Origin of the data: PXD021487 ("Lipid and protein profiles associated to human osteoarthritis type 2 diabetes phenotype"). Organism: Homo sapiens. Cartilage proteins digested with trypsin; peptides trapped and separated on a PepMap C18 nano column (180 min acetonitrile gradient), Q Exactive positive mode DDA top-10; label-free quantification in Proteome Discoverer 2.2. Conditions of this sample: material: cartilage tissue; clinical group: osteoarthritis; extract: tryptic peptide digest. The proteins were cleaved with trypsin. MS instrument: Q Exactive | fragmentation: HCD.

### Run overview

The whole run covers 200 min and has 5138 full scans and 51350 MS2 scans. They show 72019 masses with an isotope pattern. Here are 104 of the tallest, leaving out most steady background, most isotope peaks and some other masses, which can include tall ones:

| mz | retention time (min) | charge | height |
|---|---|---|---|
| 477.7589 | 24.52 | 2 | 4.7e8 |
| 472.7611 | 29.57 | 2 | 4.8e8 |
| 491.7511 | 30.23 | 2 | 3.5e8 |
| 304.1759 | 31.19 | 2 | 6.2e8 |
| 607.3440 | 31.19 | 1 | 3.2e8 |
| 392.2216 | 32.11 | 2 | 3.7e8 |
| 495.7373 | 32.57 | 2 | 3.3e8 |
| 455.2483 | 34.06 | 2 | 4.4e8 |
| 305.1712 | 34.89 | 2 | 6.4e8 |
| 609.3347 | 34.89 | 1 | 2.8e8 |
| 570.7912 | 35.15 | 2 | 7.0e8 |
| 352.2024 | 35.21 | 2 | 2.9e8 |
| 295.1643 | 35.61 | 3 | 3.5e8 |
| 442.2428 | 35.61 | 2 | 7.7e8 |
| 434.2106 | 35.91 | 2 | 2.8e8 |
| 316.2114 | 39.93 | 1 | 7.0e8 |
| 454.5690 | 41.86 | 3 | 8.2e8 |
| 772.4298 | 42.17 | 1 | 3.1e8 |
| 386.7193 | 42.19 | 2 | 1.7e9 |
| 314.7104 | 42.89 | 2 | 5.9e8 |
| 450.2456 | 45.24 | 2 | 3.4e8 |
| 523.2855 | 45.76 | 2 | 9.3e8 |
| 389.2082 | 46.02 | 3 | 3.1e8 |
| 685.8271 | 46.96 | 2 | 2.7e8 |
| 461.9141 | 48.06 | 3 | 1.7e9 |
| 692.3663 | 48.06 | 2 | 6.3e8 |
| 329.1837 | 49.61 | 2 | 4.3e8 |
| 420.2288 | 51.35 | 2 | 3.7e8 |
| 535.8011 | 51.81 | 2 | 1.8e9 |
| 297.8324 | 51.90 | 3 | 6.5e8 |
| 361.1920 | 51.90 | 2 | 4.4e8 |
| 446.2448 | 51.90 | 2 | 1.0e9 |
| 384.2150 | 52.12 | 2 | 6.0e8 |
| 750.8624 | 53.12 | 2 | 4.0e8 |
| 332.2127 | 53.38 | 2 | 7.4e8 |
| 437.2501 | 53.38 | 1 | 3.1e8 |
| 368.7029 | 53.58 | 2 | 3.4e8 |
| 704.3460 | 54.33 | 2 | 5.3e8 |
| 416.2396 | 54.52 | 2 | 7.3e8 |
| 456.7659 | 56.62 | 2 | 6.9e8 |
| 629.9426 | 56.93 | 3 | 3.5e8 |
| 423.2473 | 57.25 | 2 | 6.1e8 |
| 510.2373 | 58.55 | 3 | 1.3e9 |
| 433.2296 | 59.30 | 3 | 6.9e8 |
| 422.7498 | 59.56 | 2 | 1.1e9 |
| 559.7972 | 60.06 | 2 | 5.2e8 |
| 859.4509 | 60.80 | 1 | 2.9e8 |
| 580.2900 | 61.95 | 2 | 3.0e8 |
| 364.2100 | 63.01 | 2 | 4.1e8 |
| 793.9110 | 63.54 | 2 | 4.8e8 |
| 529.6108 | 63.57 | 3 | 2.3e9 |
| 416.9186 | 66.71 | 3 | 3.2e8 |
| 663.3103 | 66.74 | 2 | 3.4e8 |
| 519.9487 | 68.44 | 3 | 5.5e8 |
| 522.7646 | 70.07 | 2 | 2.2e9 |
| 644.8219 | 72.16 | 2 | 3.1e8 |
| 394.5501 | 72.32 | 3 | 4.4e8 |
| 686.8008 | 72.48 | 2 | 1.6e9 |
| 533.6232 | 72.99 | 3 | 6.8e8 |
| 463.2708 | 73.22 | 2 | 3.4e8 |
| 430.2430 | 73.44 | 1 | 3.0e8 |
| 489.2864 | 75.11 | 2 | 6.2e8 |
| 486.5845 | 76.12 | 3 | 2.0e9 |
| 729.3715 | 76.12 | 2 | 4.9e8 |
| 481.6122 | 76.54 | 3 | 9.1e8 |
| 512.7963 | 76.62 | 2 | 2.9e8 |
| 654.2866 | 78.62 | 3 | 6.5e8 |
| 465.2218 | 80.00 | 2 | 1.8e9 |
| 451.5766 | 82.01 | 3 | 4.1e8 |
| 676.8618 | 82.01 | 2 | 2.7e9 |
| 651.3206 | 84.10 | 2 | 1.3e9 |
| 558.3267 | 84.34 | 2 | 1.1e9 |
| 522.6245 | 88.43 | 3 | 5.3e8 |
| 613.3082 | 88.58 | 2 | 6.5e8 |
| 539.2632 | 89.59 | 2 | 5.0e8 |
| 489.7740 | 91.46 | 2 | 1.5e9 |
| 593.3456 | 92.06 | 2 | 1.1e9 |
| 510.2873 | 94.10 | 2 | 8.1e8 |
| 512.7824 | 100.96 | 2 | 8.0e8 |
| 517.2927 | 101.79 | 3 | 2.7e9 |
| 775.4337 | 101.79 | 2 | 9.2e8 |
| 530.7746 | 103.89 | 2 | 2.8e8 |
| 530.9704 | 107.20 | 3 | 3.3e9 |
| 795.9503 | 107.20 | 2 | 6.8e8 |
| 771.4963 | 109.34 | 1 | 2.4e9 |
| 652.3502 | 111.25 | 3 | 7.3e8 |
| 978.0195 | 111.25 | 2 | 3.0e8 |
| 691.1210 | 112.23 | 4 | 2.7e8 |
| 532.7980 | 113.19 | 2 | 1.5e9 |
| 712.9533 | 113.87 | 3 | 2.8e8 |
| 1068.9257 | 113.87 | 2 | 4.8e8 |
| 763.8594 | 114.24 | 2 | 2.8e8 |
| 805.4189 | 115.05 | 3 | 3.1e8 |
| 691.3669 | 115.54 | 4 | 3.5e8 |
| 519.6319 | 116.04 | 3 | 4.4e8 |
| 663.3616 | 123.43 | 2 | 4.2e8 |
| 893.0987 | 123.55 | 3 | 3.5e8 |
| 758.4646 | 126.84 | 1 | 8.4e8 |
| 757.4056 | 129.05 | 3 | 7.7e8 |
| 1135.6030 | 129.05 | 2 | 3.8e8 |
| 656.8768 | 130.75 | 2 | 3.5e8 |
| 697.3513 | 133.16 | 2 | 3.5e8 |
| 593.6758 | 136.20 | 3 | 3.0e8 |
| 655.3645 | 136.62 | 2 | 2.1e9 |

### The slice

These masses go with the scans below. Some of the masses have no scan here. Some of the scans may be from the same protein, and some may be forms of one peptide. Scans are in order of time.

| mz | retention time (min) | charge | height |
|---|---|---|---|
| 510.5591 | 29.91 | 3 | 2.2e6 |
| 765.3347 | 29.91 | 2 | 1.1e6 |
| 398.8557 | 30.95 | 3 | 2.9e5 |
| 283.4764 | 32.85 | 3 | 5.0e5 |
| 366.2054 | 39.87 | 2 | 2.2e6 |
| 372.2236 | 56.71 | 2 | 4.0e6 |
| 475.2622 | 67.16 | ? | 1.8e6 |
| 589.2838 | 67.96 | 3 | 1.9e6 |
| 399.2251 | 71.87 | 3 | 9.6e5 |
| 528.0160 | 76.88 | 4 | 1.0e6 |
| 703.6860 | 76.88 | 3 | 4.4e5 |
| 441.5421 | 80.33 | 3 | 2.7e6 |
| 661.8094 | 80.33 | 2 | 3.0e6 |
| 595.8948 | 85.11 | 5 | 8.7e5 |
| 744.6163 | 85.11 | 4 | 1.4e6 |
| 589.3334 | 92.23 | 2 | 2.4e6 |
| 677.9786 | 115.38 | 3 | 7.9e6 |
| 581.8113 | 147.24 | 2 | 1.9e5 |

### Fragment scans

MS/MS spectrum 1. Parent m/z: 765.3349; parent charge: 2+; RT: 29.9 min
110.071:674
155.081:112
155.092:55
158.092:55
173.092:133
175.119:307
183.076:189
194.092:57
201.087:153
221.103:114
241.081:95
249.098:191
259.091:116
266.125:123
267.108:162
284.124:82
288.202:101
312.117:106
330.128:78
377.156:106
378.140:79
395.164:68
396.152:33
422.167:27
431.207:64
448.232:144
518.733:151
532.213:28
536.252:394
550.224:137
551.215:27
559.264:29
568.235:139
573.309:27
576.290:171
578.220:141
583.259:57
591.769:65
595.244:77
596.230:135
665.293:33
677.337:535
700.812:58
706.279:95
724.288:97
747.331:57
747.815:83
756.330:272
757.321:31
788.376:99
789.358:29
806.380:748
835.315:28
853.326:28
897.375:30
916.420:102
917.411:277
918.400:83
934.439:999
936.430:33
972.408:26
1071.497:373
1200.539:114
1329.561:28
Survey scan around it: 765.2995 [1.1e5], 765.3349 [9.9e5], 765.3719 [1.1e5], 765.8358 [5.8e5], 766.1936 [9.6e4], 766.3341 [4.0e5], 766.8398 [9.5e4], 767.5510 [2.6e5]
Explained peaks: [(934.439, "y7"), (806.380, "y6"), (110.071, "imm. H"), (677.337, "y5"), (536.252, "y8++"), (1071.497, "y8"), (175.119, "y1"), (917.411, "y7-NH3"), (756.330, "p-H2O++"), (249.098, "int. EH-H2O"), (183.076, "b2-H2O"), (576.290, "y4"), (267.108, "int. EH"), (201.087, "b2"), (448.232, "y3"), (578.220, "b5-H2O"), (568.235, "a5"), (596.230, "b5"), (173.092, "a2"), (266.125, "int. HQ"), (259.091, "int. EE"), (1200.539, "y9"), (312.117, "b3-H2O"), (377.156, "int. EHQ-H2O"), (916.420, "y7-H2O"), (288.202, "y2"), (788.376, "y6-H2O"), (724.288, "b6"), (241.081, "int. EE-H2O"), (706.279, "b6-H2O"), (378.140, "int. EEH-H2O"), (330.128, "b3"), (395.164, "int. EHQ"), (591.769, "y9-H2O++"), (431.207, "y3-NH3"), (700.812, "y11++"), (158.092, "y1-NH3"), (665.293, "y10++"), (396.152, "int. EEH"), (789.358, "y6-NH3"), (559.264, "y4-NH3"), (835.315, "b7-H2O"), (853.326, "b7")]
Proposed peptide: EAEEHQETQC(cam)LR
Match confidence: secure
Runners-up: none
Source protein: Retinoic acid receptor responder protein 2 (RARRES2, Q99969)

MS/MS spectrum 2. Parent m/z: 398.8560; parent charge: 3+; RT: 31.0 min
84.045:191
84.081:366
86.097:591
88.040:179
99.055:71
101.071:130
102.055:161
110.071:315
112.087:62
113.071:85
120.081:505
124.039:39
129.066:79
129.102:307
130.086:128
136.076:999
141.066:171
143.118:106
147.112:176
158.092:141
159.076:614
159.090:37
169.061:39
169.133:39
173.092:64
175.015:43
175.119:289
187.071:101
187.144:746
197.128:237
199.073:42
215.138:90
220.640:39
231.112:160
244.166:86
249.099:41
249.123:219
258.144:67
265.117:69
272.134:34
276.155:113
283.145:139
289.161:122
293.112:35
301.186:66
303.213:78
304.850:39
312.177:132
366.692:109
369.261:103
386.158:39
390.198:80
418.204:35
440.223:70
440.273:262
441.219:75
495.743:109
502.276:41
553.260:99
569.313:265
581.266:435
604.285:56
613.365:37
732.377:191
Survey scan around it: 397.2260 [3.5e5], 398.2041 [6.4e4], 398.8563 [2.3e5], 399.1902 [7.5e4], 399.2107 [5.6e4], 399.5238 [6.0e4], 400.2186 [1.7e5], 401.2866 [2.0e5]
Explained peaks: [(136.076, "imm. Y"), (159.076, "a2"), (120.081, "imm. F"), (84.081, "imm. K-NH3"), (110.071, "imm. H"), (129.102, "y1-H2O"), (569.313, "y4"), (440.273, "y3"), (84.045, "imm. E-H2O"), (732.377, "y5"), (88.040, "a1"), (147.112, "y1"), (102.055, "imm. E"), (130.086, "y1-NH3"), (276.155, "y4-H2O++"), (366.692, "y5++"), (495.743, "y7-H2O++"), (187.071, "b2"), (303.213, "y2"), (440.223, "y6++"), (265.117, "int. YE-CO"), (112.087, "imm. R-NH3"), (220.640, "y3++"), (169.061, "b2-H2O"), (293.112, "int. YE")]
Proposed peptide: DAEFYEHRK
Match confidence: secure
Runners-up: none
Source protein: Bifunctional 3'-phosphoadenosine 5'-phosphosulfate synthase 2 (PAPSS2, O95340)

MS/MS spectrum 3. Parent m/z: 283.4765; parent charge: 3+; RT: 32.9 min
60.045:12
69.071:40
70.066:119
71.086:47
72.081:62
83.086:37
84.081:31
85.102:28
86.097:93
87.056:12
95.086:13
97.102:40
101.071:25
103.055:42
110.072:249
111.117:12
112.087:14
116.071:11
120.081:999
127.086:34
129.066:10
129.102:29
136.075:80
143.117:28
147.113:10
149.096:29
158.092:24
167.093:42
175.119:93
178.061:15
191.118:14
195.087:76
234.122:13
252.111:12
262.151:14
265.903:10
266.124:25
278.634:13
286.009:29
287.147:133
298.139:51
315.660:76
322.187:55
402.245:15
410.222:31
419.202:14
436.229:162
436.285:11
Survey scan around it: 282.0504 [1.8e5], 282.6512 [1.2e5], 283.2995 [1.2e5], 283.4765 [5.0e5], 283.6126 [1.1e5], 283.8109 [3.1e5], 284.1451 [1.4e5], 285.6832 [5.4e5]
Explained peaks: [(120.081, "imm. F"), (110.072, "imm. H"), (436.229, "y3"), (287.147, "y4++"), (175.119, "y1"), (195.087, "int. GH"), (315.660, "y5++"), (322.187, "y2"), (167.093, "int. GH-CO"), (266.124, "int. AGH"), (101.071, "int. AG-CO"), (158.092, "y1-NH3"), (191.118, "a2"), (419.202, "y3-NH3"), (112.087, "imm. R-NH3"), (278.634, "y4-NH3++"), (252.111, "int. HN"), (87.056, "imm. N"), (129.066, "int. AG")]
Proposed peptide: FAGHNFR
Match confidence: secure
Runners-up: none
Source protein: Gamma-enolase (ENO2, P09104)

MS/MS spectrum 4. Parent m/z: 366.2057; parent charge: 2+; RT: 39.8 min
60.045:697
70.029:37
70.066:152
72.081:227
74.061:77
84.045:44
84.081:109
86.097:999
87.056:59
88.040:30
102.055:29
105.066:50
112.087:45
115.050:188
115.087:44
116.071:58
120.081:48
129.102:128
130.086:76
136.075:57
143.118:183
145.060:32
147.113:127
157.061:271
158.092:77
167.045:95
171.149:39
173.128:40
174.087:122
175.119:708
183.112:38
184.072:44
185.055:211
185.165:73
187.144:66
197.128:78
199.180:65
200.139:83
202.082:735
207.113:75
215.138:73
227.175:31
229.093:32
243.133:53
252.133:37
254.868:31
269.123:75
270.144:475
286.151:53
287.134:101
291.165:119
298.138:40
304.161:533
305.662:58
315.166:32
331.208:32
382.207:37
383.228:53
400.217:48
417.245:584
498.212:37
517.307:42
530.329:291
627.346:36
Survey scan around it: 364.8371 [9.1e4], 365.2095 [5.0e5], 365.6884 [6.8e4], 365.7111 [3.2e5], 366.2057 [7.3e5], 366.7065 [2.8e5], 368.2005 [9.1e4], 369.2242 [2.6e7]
Explained peaks: [(86.097, "imm. L/I"), (202.082, "b2"), (60.045, "imm. S"), (417.245, "y4"), (530.329, "y5"), (185.055, "b2-NH3"), (129.102, "y1-H2O"), (147.113, "y1"), (174.087, "a2"), (84.081, "imm. K-NH3"), (200.139, "y2-H2O"), (130.086, "y1-NH3"), (87.056, "a1"), (400.217, "y4-NH3"), (184.072, "b2-H2O"), (84.045, "imm. Q-NH3"), (298.138, "b3-NH3"), (315.166, "b3")]
Proposed peptide: NSLQAAK
Match confidence: favoured
Runners-up: none
Source protein: Transport and Golgi organization protein 1 homolog (MIA3, Q5JRA6), if the peptide is right

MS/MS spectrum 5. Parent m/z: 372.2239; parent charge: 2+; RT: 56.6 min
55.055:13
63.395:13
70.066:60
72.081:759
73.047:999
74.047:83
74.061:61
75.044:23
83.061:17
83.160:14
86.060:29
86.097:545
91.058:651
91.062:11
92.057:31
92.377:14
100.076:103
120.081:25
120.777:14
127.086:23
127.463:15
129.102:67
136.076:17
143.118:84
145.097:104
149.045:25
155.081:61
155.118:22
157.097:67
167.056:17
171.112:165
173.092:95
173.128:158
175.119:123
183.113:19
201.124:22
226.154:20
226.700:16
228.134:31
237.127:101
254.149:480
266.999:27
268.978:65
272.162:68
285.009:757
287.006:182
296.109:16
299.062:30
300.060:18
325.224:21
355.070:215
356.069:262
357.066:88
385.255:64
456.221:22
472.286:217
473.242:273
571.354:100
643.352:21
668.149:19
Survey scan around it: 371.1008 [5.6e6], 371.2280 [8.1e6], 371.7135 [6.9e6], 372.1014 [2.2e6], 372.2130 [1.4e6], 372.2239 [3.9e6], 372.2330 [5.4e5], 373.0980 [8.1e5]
Explained peaks: [(72.081, "imm. V"), (86.097, "imm. L/I"), (254.149, "b3-H2O"), (472.286, "b5"), (171.112, "b2"), (175.119, "y1"), (143.118, "a2"), (272.162, "b3"), (74.061, "imm. T"), (70.066, "imm. P"), (228.134, "y4-NH3++")]
Proposed peptide: VATISPR
Match confidence: favoured
Runners-up: SLALSPR (outside chance)
Different peptides fit this precursor.
Source protein: Tau-tubulin kinase 1 (TTBK1, Q5TCY1), if the peptide is right

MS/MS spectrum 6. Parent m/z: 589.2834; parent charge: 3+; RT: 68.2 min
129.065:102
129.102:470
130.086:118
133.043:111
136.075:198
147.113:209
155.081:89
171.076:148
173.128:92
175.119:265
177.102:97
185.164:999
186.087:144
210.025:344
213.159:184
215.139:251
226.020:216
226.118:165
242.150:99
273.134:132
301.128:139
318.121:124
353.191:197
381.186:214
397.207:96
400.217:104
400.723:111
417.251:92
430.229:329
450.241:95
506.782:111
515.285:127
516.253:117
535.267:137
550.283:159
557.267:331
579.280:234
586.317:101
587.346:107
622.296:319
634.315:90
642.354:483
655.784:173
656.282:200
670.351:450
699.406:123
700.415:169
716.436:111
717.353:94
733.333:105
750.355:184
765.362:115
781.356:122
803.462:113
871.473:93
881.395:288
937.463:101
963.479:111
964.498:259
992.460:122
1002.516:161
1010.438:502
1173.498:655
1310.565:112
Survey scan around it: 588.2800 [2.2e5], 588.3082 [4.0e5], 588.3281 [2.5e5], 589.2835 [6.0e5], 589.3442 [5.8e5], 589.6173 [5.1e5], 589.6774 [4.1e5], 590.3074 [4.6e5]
Explained peaks: [(185.164, "a2"), (1173.498, "y9"), (1010.438, "y8"), (622.296, "y5"), (881.395, "y7"), (175.119, "y1"), (381.186, "int. GSVH"), (656.282, "y10++ M+1"), (136.075, "imm. Y"), (213.159, "b2"), (750.355, "y6"), (655.784, "y10++"), (535.267, "y4"), (318.121, "y2-NH3"), (1310.565, "y10"), (133.043, "imm. C(cam)"), (733.333, "y6-NH3")]
Proposed peptide: VIGSVHYEMQSSIC(cam)R
Match confidence: secure
Runners-up: none
Source protein: Cysteine-rich secretory protein LCCL domain-containing 1 (CRISPLD1, Q9H336)

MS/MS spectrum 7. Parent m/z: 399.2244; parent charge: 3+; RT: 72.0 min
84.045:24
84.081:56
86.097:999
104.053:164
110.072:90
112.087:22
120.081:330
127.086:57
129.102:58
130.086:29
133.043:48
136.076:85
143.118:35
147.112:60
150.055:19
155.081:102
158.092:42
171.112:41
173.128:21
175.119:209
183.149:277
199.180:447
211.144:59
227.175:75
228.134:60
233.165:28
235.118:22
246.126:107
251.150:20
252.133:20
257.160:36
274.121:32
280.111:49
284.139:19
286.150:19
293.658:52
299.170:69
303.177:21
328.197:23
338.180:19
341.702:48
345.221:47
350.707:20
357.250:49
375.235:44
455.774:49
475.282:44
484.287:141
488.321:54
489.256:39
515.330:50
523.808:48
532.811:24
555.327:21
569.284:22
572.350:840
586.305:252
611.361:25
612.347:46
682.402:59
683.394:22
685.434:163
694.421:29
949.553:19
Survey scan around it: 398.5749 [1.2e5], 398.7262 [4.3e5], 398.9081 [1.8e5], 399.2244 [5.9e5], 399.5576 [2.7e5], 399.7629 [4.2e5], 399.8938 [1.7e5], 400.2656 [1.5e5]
Explained peaks: [(86.097, "imm. L/I"), (120.081, "b2-H2O++"), (175.119, "y1"), (484.287, "b4"), (136.076, "imm. Y"), (84.081, "imm. K-NH3"), (158.092, "y1-NH3"), (257.160, "b2"), (84.045, "imm. Q-NH3"), (112.087, "imm. R-NH3"), (338.180, "y2")]
Proposed peptide: KQINNIFYR
Match confidence: probable
Runners-up: none
Source protein: Serine/threonine-protein phosphatase 2A 56 kDa regulatory subunit gamma isoform (PPP2R5C, Q13362)

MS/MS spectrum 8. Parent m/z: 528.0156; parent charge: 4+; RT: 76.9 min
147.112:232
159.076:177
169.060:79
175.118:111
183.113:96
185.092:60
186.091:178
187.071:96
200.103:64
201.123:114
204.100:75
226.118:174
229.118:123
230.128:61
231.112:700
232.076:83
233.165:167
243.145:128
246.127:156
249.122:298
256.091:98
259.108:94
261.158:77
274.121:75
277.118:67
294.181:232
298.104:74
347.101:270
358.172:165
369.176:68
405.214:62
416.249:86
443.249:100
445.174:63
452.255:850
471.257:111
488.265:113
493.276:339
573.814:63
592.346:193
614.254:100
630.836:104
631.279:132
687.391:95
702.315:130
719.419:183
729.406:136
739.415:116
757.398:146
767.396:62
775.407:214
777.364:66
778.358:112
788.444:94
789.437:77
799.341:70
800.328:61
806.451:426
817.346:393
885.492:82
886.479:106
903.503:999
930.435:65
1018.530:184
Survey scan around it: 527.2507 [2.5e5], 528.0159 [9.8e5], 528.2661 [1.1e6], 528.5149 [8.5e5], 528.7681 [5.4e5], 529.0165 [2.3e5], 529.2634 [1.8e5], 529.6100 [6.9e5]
Explained peaks: [(903.503, "y8"), (452.255, "y8++"), (806.451, "y7"), (249.122, "a2"), (347.101, "int. DAC(cam)"), (147.112, "y1"), (1018.530, "y9"), (719.419, "y6"), (159.076, "int. DA-CO"), (233.165, "int. FI-CO"), (358.172, "int. NKD"), (246.127, "int. C(cam)L-CO"), (243.145, "int. NK"), (229.118, "int. ID"), (201.123, "y2-NH3"), (471.257, "int. LNKD"), (886.479, "y8-NH3"), (630.836, "y11++"), (443.249, "y8-H2O++"), (187.071, "int. DA"), (259.108, "b2-H2O"), (788.444, "y7-H2O"), (416.249, "y4"), (232.076, "int. AC(cam)"), (885.492, "y8-H2O"), (261.158, "int. FI"), (274.121, "int. C(cam)L"), (277.118, "b2"), (573.814, "y10++"), (767.396, "y13++"), (185.092, "int. PS")]
Proposed peptide: EFIDAC(cam)LNKDPSFRPTAK
Match confidence: secure
Runners-up: none
Source protein: Serine/threonine-protein kinase 26 (STK26, Q9P289)

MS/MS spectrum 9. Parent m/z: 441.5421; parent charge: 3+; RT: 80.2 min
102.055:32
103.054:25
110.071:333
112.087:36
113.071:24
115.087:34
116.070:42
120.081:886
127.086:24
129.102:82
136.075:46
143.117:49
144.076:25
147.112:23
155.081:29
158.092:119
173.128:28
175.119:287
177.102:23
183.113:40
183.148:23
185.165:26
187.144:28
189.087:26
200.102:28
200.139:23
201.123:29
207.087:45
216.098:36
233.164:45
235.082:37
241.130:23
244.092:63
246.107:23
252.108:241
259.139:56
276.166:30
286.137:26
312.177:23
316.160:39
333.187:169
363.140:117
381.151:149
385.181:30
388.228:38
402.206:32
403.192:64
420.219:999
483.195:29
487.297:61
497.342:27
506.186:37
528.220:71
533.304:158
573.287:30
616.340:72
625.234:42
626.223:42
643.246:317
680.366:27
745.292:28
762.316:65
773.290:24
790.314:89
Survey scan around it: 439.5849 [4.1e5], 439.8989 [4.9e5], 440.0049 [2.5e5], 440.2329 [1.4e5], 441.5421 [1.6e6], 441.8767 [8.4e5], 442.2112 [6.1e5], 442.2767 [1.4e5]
Explained peaks: [(420.219, "y4"), (120.081, "imm. F"), (110.071, "imm. H"), (643.246, "b5"), (175.119, "y1"), (252.108, "b2"), (333.187, "y3"), (533.304, "y5"), (381.151, "b3"), (158.092, "y1-NH3"), (363.140, "b3-H2O"), (790.314, "b6"), (528.220, "b4"), (762.316, "a6"), (403.192, "y4-NH3"), (244.092, "int. NE"), (259.139, "y2-NH3"), (626.223, "b5-NH3"), (625.234, "b5-H2O"), (183.113, "int. IS-H2O"), (316.160, "y3-NH3"), (506.186, "int. NEFD"), (235.082, "b2-NH3"), (216.098, "int. NE-CO"), (112.087, "imm. R-NH3"), (402.206, "y4-H2O"), (102.055, "imm. E"), (276.166, "y2"), (201.123, "int. IS"), (173.128, "int. IS-CO"), (680.366, "y6"), (773.290, "b6-NH3"), (246.107, "int. SGT")]
Proposed peptide: HNEFDFISGTR
Match confidence: secure
Runners-up: none
Source protein: Bifunctional 3'-phosphoadenosine 5'-phosphosulfate synthase 2 (PAPSS2, O95340)

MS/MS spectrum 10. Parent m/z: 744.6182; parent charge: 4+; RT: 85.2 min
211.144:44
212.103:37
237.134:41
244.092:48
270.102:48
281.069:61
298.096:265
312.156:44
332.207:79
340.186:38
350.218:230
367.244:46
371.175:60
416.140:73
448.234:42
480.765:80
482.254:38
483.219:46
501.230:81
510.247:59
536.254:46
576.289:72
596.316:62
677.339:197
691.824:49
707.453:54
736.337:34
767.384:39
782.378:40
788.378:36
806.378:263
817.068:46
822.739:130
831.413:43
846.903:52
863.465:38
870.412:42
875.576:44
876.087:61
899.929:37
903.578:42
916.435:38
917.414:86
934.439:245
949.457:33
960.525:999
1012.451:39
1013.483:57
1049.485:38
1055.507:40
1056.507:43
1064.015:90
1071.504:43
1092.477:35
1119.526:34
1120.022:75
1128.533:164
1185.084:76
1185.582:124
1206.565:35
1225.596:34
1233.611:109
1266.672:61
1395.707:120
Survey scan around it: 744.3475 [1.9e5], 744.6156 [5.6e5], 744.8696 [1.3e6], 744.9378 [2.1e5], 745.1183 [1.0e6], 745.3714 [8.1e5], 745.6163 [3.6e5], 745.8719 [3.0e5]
Relative to scan 1, this peptide measures about 1445.79 Da heavier. Shared peaks include scan 1's y3, y4, y5, y6, y7, y8 and y8++.
Explained peaks: [(298.096, "int. HC(cam)"), (806.378, "y6"), (934.439, "y7"), (350.218, "b3"), (677.339, "y5"), (1128.533, "y18++"), (822.739, "y20+++"), (1185.582, "y19++ M+1"), (1233.611, "y20++"), (1064.015, "y17++"), (917.414, "y7-NH3"), (332.207, "b3-H2O"), (1185.084, "y19++"), (1120.022, "y18-NH3++"), (576.289, "y4"), (876.087, "y21+++"), (371.175, "int. C(cam)PI"), (510.247, "b4"), (1013.483, "y16++"), (270.102, "int. HC(cam)-CO"), (536.254, "y8++"), (211.144, "int. PI"), (831.413, "b7-H2O"), (1071.504, "y8"), (448.234, "y3"), (237.134, "int. VH"), (1055.507, "y17-NH3++"), (916.435, "y7-H2O"), (340.186, "int. PIE"), (482.254, "a4"), (899.929, "y14++"), (788.378, "y6-H2O"), (1119.526, "y18-H2O++"), (949.457, "y15++")]
Proposed peptide: LVHC(cam)PIETQVLREAEEHQETQC(cam)LR
Match confidence: secure
Runners-up: none
Source protein: Retinoic acid receptor responder protein 2 (RARRES2, Q99969)

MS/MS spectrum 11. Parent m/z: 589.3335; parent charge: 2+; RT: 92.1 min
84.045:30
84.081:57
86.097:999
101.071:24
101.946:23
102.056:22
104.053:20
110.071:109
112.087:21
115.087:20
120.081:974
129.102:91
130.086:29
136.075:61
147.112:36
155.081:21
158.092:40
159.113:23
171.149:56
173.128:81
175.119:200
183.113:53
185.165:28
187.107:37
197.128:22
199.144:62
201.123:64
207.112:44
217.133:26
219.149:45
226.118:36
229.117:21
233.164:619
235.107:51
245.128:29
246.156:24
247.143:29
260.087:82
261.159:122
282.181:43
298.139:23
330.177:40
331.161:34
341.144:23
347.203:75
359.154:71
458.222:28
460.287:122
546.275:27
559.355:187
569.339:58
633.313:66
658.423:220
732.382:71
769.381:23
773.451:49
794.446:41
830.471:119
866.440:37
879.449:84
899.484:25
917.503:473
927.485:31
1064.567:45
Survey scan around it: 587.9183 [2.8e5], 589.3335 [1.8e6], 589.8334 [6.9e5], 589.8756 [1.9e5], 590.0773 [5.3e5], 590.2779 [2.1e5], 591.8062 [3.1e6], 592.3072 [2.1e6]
Explained peaks: [(86.097, "imm. L/I"), (120.081, "imm. F"), (233.164, "a2"), (917.503, "y9"), (658.423, "y6"), (175.119, "y1"), (559.355, "y5"), (460.287, "y4"), (261.159, "b2"), (830.471, "y8"), (260.087, "int. SGD"), (347.203, "y3"), (359.154, "int. SGDV"), (199.144, "int. VV"), (171.149, "int. VV-CO"), (235.107, "int. FS"), (773.451, "y7"), (1064.567, "y10"), (207.112, "int. FS-CO"), (158.092, "y1-NH3"), (330.177, "b3-H2O"), (899.484, "y9-H2O"), (246.156, "y2"), (112.087, "imm. R-NH3")]
Proposed peptide: LFSGDVVLTAR
Match confidence: secure
Runners-up: none
Source protein: Carbonyl reductase [NADPH] 1 (CBR1, P16152)

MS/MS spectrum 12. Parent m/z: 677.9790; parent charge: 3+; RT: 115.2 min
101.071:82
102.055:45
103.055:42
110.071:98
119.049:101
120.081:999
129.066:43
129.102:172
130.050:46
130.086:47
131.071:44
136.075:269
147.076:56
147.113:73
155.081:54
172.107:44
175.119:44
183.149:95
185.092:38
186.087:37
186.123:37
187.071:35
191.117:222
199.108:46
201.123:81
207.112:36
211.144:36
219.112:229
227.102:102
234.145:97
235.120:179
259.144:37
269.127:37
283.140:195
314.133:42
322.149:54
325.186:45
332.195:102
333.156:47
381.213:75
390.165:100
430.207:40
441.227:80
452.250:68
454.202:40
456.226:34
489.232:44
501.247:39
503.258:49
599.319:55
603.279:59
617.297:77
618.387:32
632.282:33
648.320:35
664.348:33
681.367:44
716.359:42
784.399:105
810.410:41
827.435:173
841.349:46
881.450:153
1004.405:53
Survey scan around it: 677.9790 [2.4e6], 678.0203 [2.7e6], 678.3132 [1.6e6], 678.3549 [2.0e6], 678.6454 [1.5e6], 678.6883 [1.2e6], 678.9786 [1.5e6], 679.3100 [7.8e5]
Explained peaks: [(120.081, "imm. F"), (136.075, "imm. Y"), (283.140, "int. PGQ"), (235.120, "int. PH"), (129.102, "y1-H2O"), (881.450, "y8"), (784.399, "y7"), (110.071, "imm. H"), (234.145, "y2"), (101.071, "a2"), (441.227, "y8++"), (381.213, "y3"), (147.113, "y1"), (452.250, "y4"), (599.319, "y5"), (155.081, "int. PG"), (322.149, "int. PHS"), (1004.405, "b9"), (333.156, "int. GQF"), (130.086, "y1-NH3"), (841.349, "b8"), (102.055, "imm. E"), (129.066, "b2"), (430.207, "int. FPGQ"), (501.247, "int. PGQFA"), (186.087, "int. GQ"), (187.071, "int. GE"), (632.282, "int. PHSFY")]
Proposed peptide: AGEDPHSFYFPGQFAFSK
Match confidence: secure
Runners-up: none
Source protein: Retinoic acid receptor responder protein 2 (RARRES2, Q99969)
Likely interfering peptide: AFLASPEYVNLPINGNGKQ (3+, m/z 678.02): y1 147.076, b2 219.112, b3 332.195, y5 503.258, y6 617.297, b7 716.359, y8 827.435

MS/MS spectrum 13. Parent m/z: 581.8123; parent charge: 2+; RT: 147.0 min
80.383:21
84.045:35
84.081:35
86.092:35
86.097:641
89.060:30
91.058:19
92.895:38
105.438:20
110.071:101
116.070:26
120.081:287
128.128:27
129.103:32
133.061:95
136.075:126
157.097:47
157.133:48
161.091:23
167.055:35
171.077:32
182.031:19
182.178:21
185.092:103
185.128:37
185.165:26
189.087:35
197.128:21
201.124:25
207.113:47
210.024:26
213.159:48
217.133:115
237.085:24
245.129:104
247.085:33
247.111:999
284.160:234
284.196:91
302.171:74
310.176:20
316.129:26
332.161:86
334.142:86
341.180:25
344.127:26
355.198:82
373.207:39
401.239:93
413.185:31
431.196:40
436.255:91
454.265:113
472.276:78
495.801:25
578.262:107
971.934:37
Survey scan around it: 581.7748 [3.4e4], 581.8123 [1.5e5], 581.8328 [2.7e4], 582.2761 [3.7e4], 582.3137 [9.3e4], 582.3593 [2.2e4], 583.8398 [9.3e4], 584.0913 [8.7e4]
Explained peaks: [(247.111, "y2"), (86.097, "imm. L/I"), (120.081, "imm. F"), (284.160, "b3-H2O"), (217.133, "int. FP-CO"), (454.265, "b5-H2O"), (578.262, "y5"), (245.129, "int. FP"), (185.092, "int. PS"), (401.239, "b4"), (284.196, "int. IVA"), (334.142, "y3"), (332.161, "int. FPS"), (472.276, "b5"), (302.171, "b3"), (213.159, "int. IV"), (157.133, "int. AI-CO"), (157.097, "int. PS-CO"), (431.196, "y4"), (185.128, "int. AI"), (189.087, "b2"), (171.077, "b2-H2O"), (413.185, "y4-H2O"), (185.165, "int. IV-CO"), (316.129, "y3-H2O"), (161.091, "a2")]
Proposed peptide: STIVAIFPSPM
Match confidence: secure
Runners-up: none
Source protein: Bifunctional 3'-phosphoadenosine 5'-phosphosulfate synthase 2 (PAPSS2, O95340)

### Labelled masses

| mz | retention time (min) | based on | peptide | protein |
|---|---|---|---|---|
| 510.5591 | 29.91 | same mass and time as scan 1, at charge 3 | EAEEHQETQC(cam)LR | RARRES2 |
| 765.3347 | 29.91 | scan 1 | EAEEHQETQC(cam)LR | RARRES2 |
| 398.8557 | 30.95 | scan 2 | DAEFYEHRK | PAPSS2 |
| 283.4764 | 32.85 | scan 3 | FAGHNFR | ENO2 |
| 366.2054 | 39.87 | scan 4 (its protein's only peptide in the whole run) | NSLQAAK (uncertain) | MIA3, if the peptide is right (rests on one peptide) |
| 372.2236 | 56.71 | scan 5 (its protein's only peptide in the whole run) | VATISPR (uncertain) | TTBK1, if the peptide is right (rests on one peptide) |
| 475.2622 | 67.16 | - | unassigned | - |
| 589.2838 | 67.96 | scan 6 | VIGSVHYEMQSSIC(cam)R | CRISPLD1 |
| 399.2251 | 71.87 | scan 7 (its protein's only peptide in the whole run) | KQINNIFYR | PPP2R5C (rests on one peptide) |
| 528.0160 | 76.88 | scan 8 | EFIDAC(cam)LNKDPSFRPTAK | STK26 |
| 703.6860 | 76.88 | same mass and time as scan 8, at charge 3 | EFIDAC(cam)LNKDPSFRPTAK | STK26 |
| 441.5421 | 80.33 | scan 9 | HNEFDFISGTR | PAPSS2 |
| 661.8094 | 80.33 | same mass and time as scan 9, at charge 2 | HNEFDFISGTR | PAPSS2 |
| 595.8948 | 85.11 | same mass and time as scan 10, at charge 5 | LVHC(cam)PIETQVLREAEEHQETQC(cam)LR | RARRES2 |
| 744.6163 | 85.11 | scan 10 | LVHC(cam)PIETQVLREAEEHQETQC(cam)LR | RARRES2 |
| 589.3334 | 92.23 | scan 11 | LFSGDVVLTAR | CBR1 |
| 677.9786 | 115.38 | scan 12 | AGEDPHSFYFPGQFAFSK | RARRES2 |
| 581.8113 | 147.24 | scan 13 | STIVAIFPSPM | PAPSS2 |

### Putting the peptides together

- Scans 1, 10 and 12: 3 peptides of Retinoic acid receptor responder protein 2 (RARRES2, Q99969). These scans cover residues 114-137 and 141-158 of its 163 residues.
- Scans 2, 9 and 13: 3 peptides of Bifunctional 3'-phosphoadenosine 5'-phosphosulfate synthase 2 (PAPSS2, O95340). These scans cover residues 330-338, 475-485 and 570-580 of its 614 residues.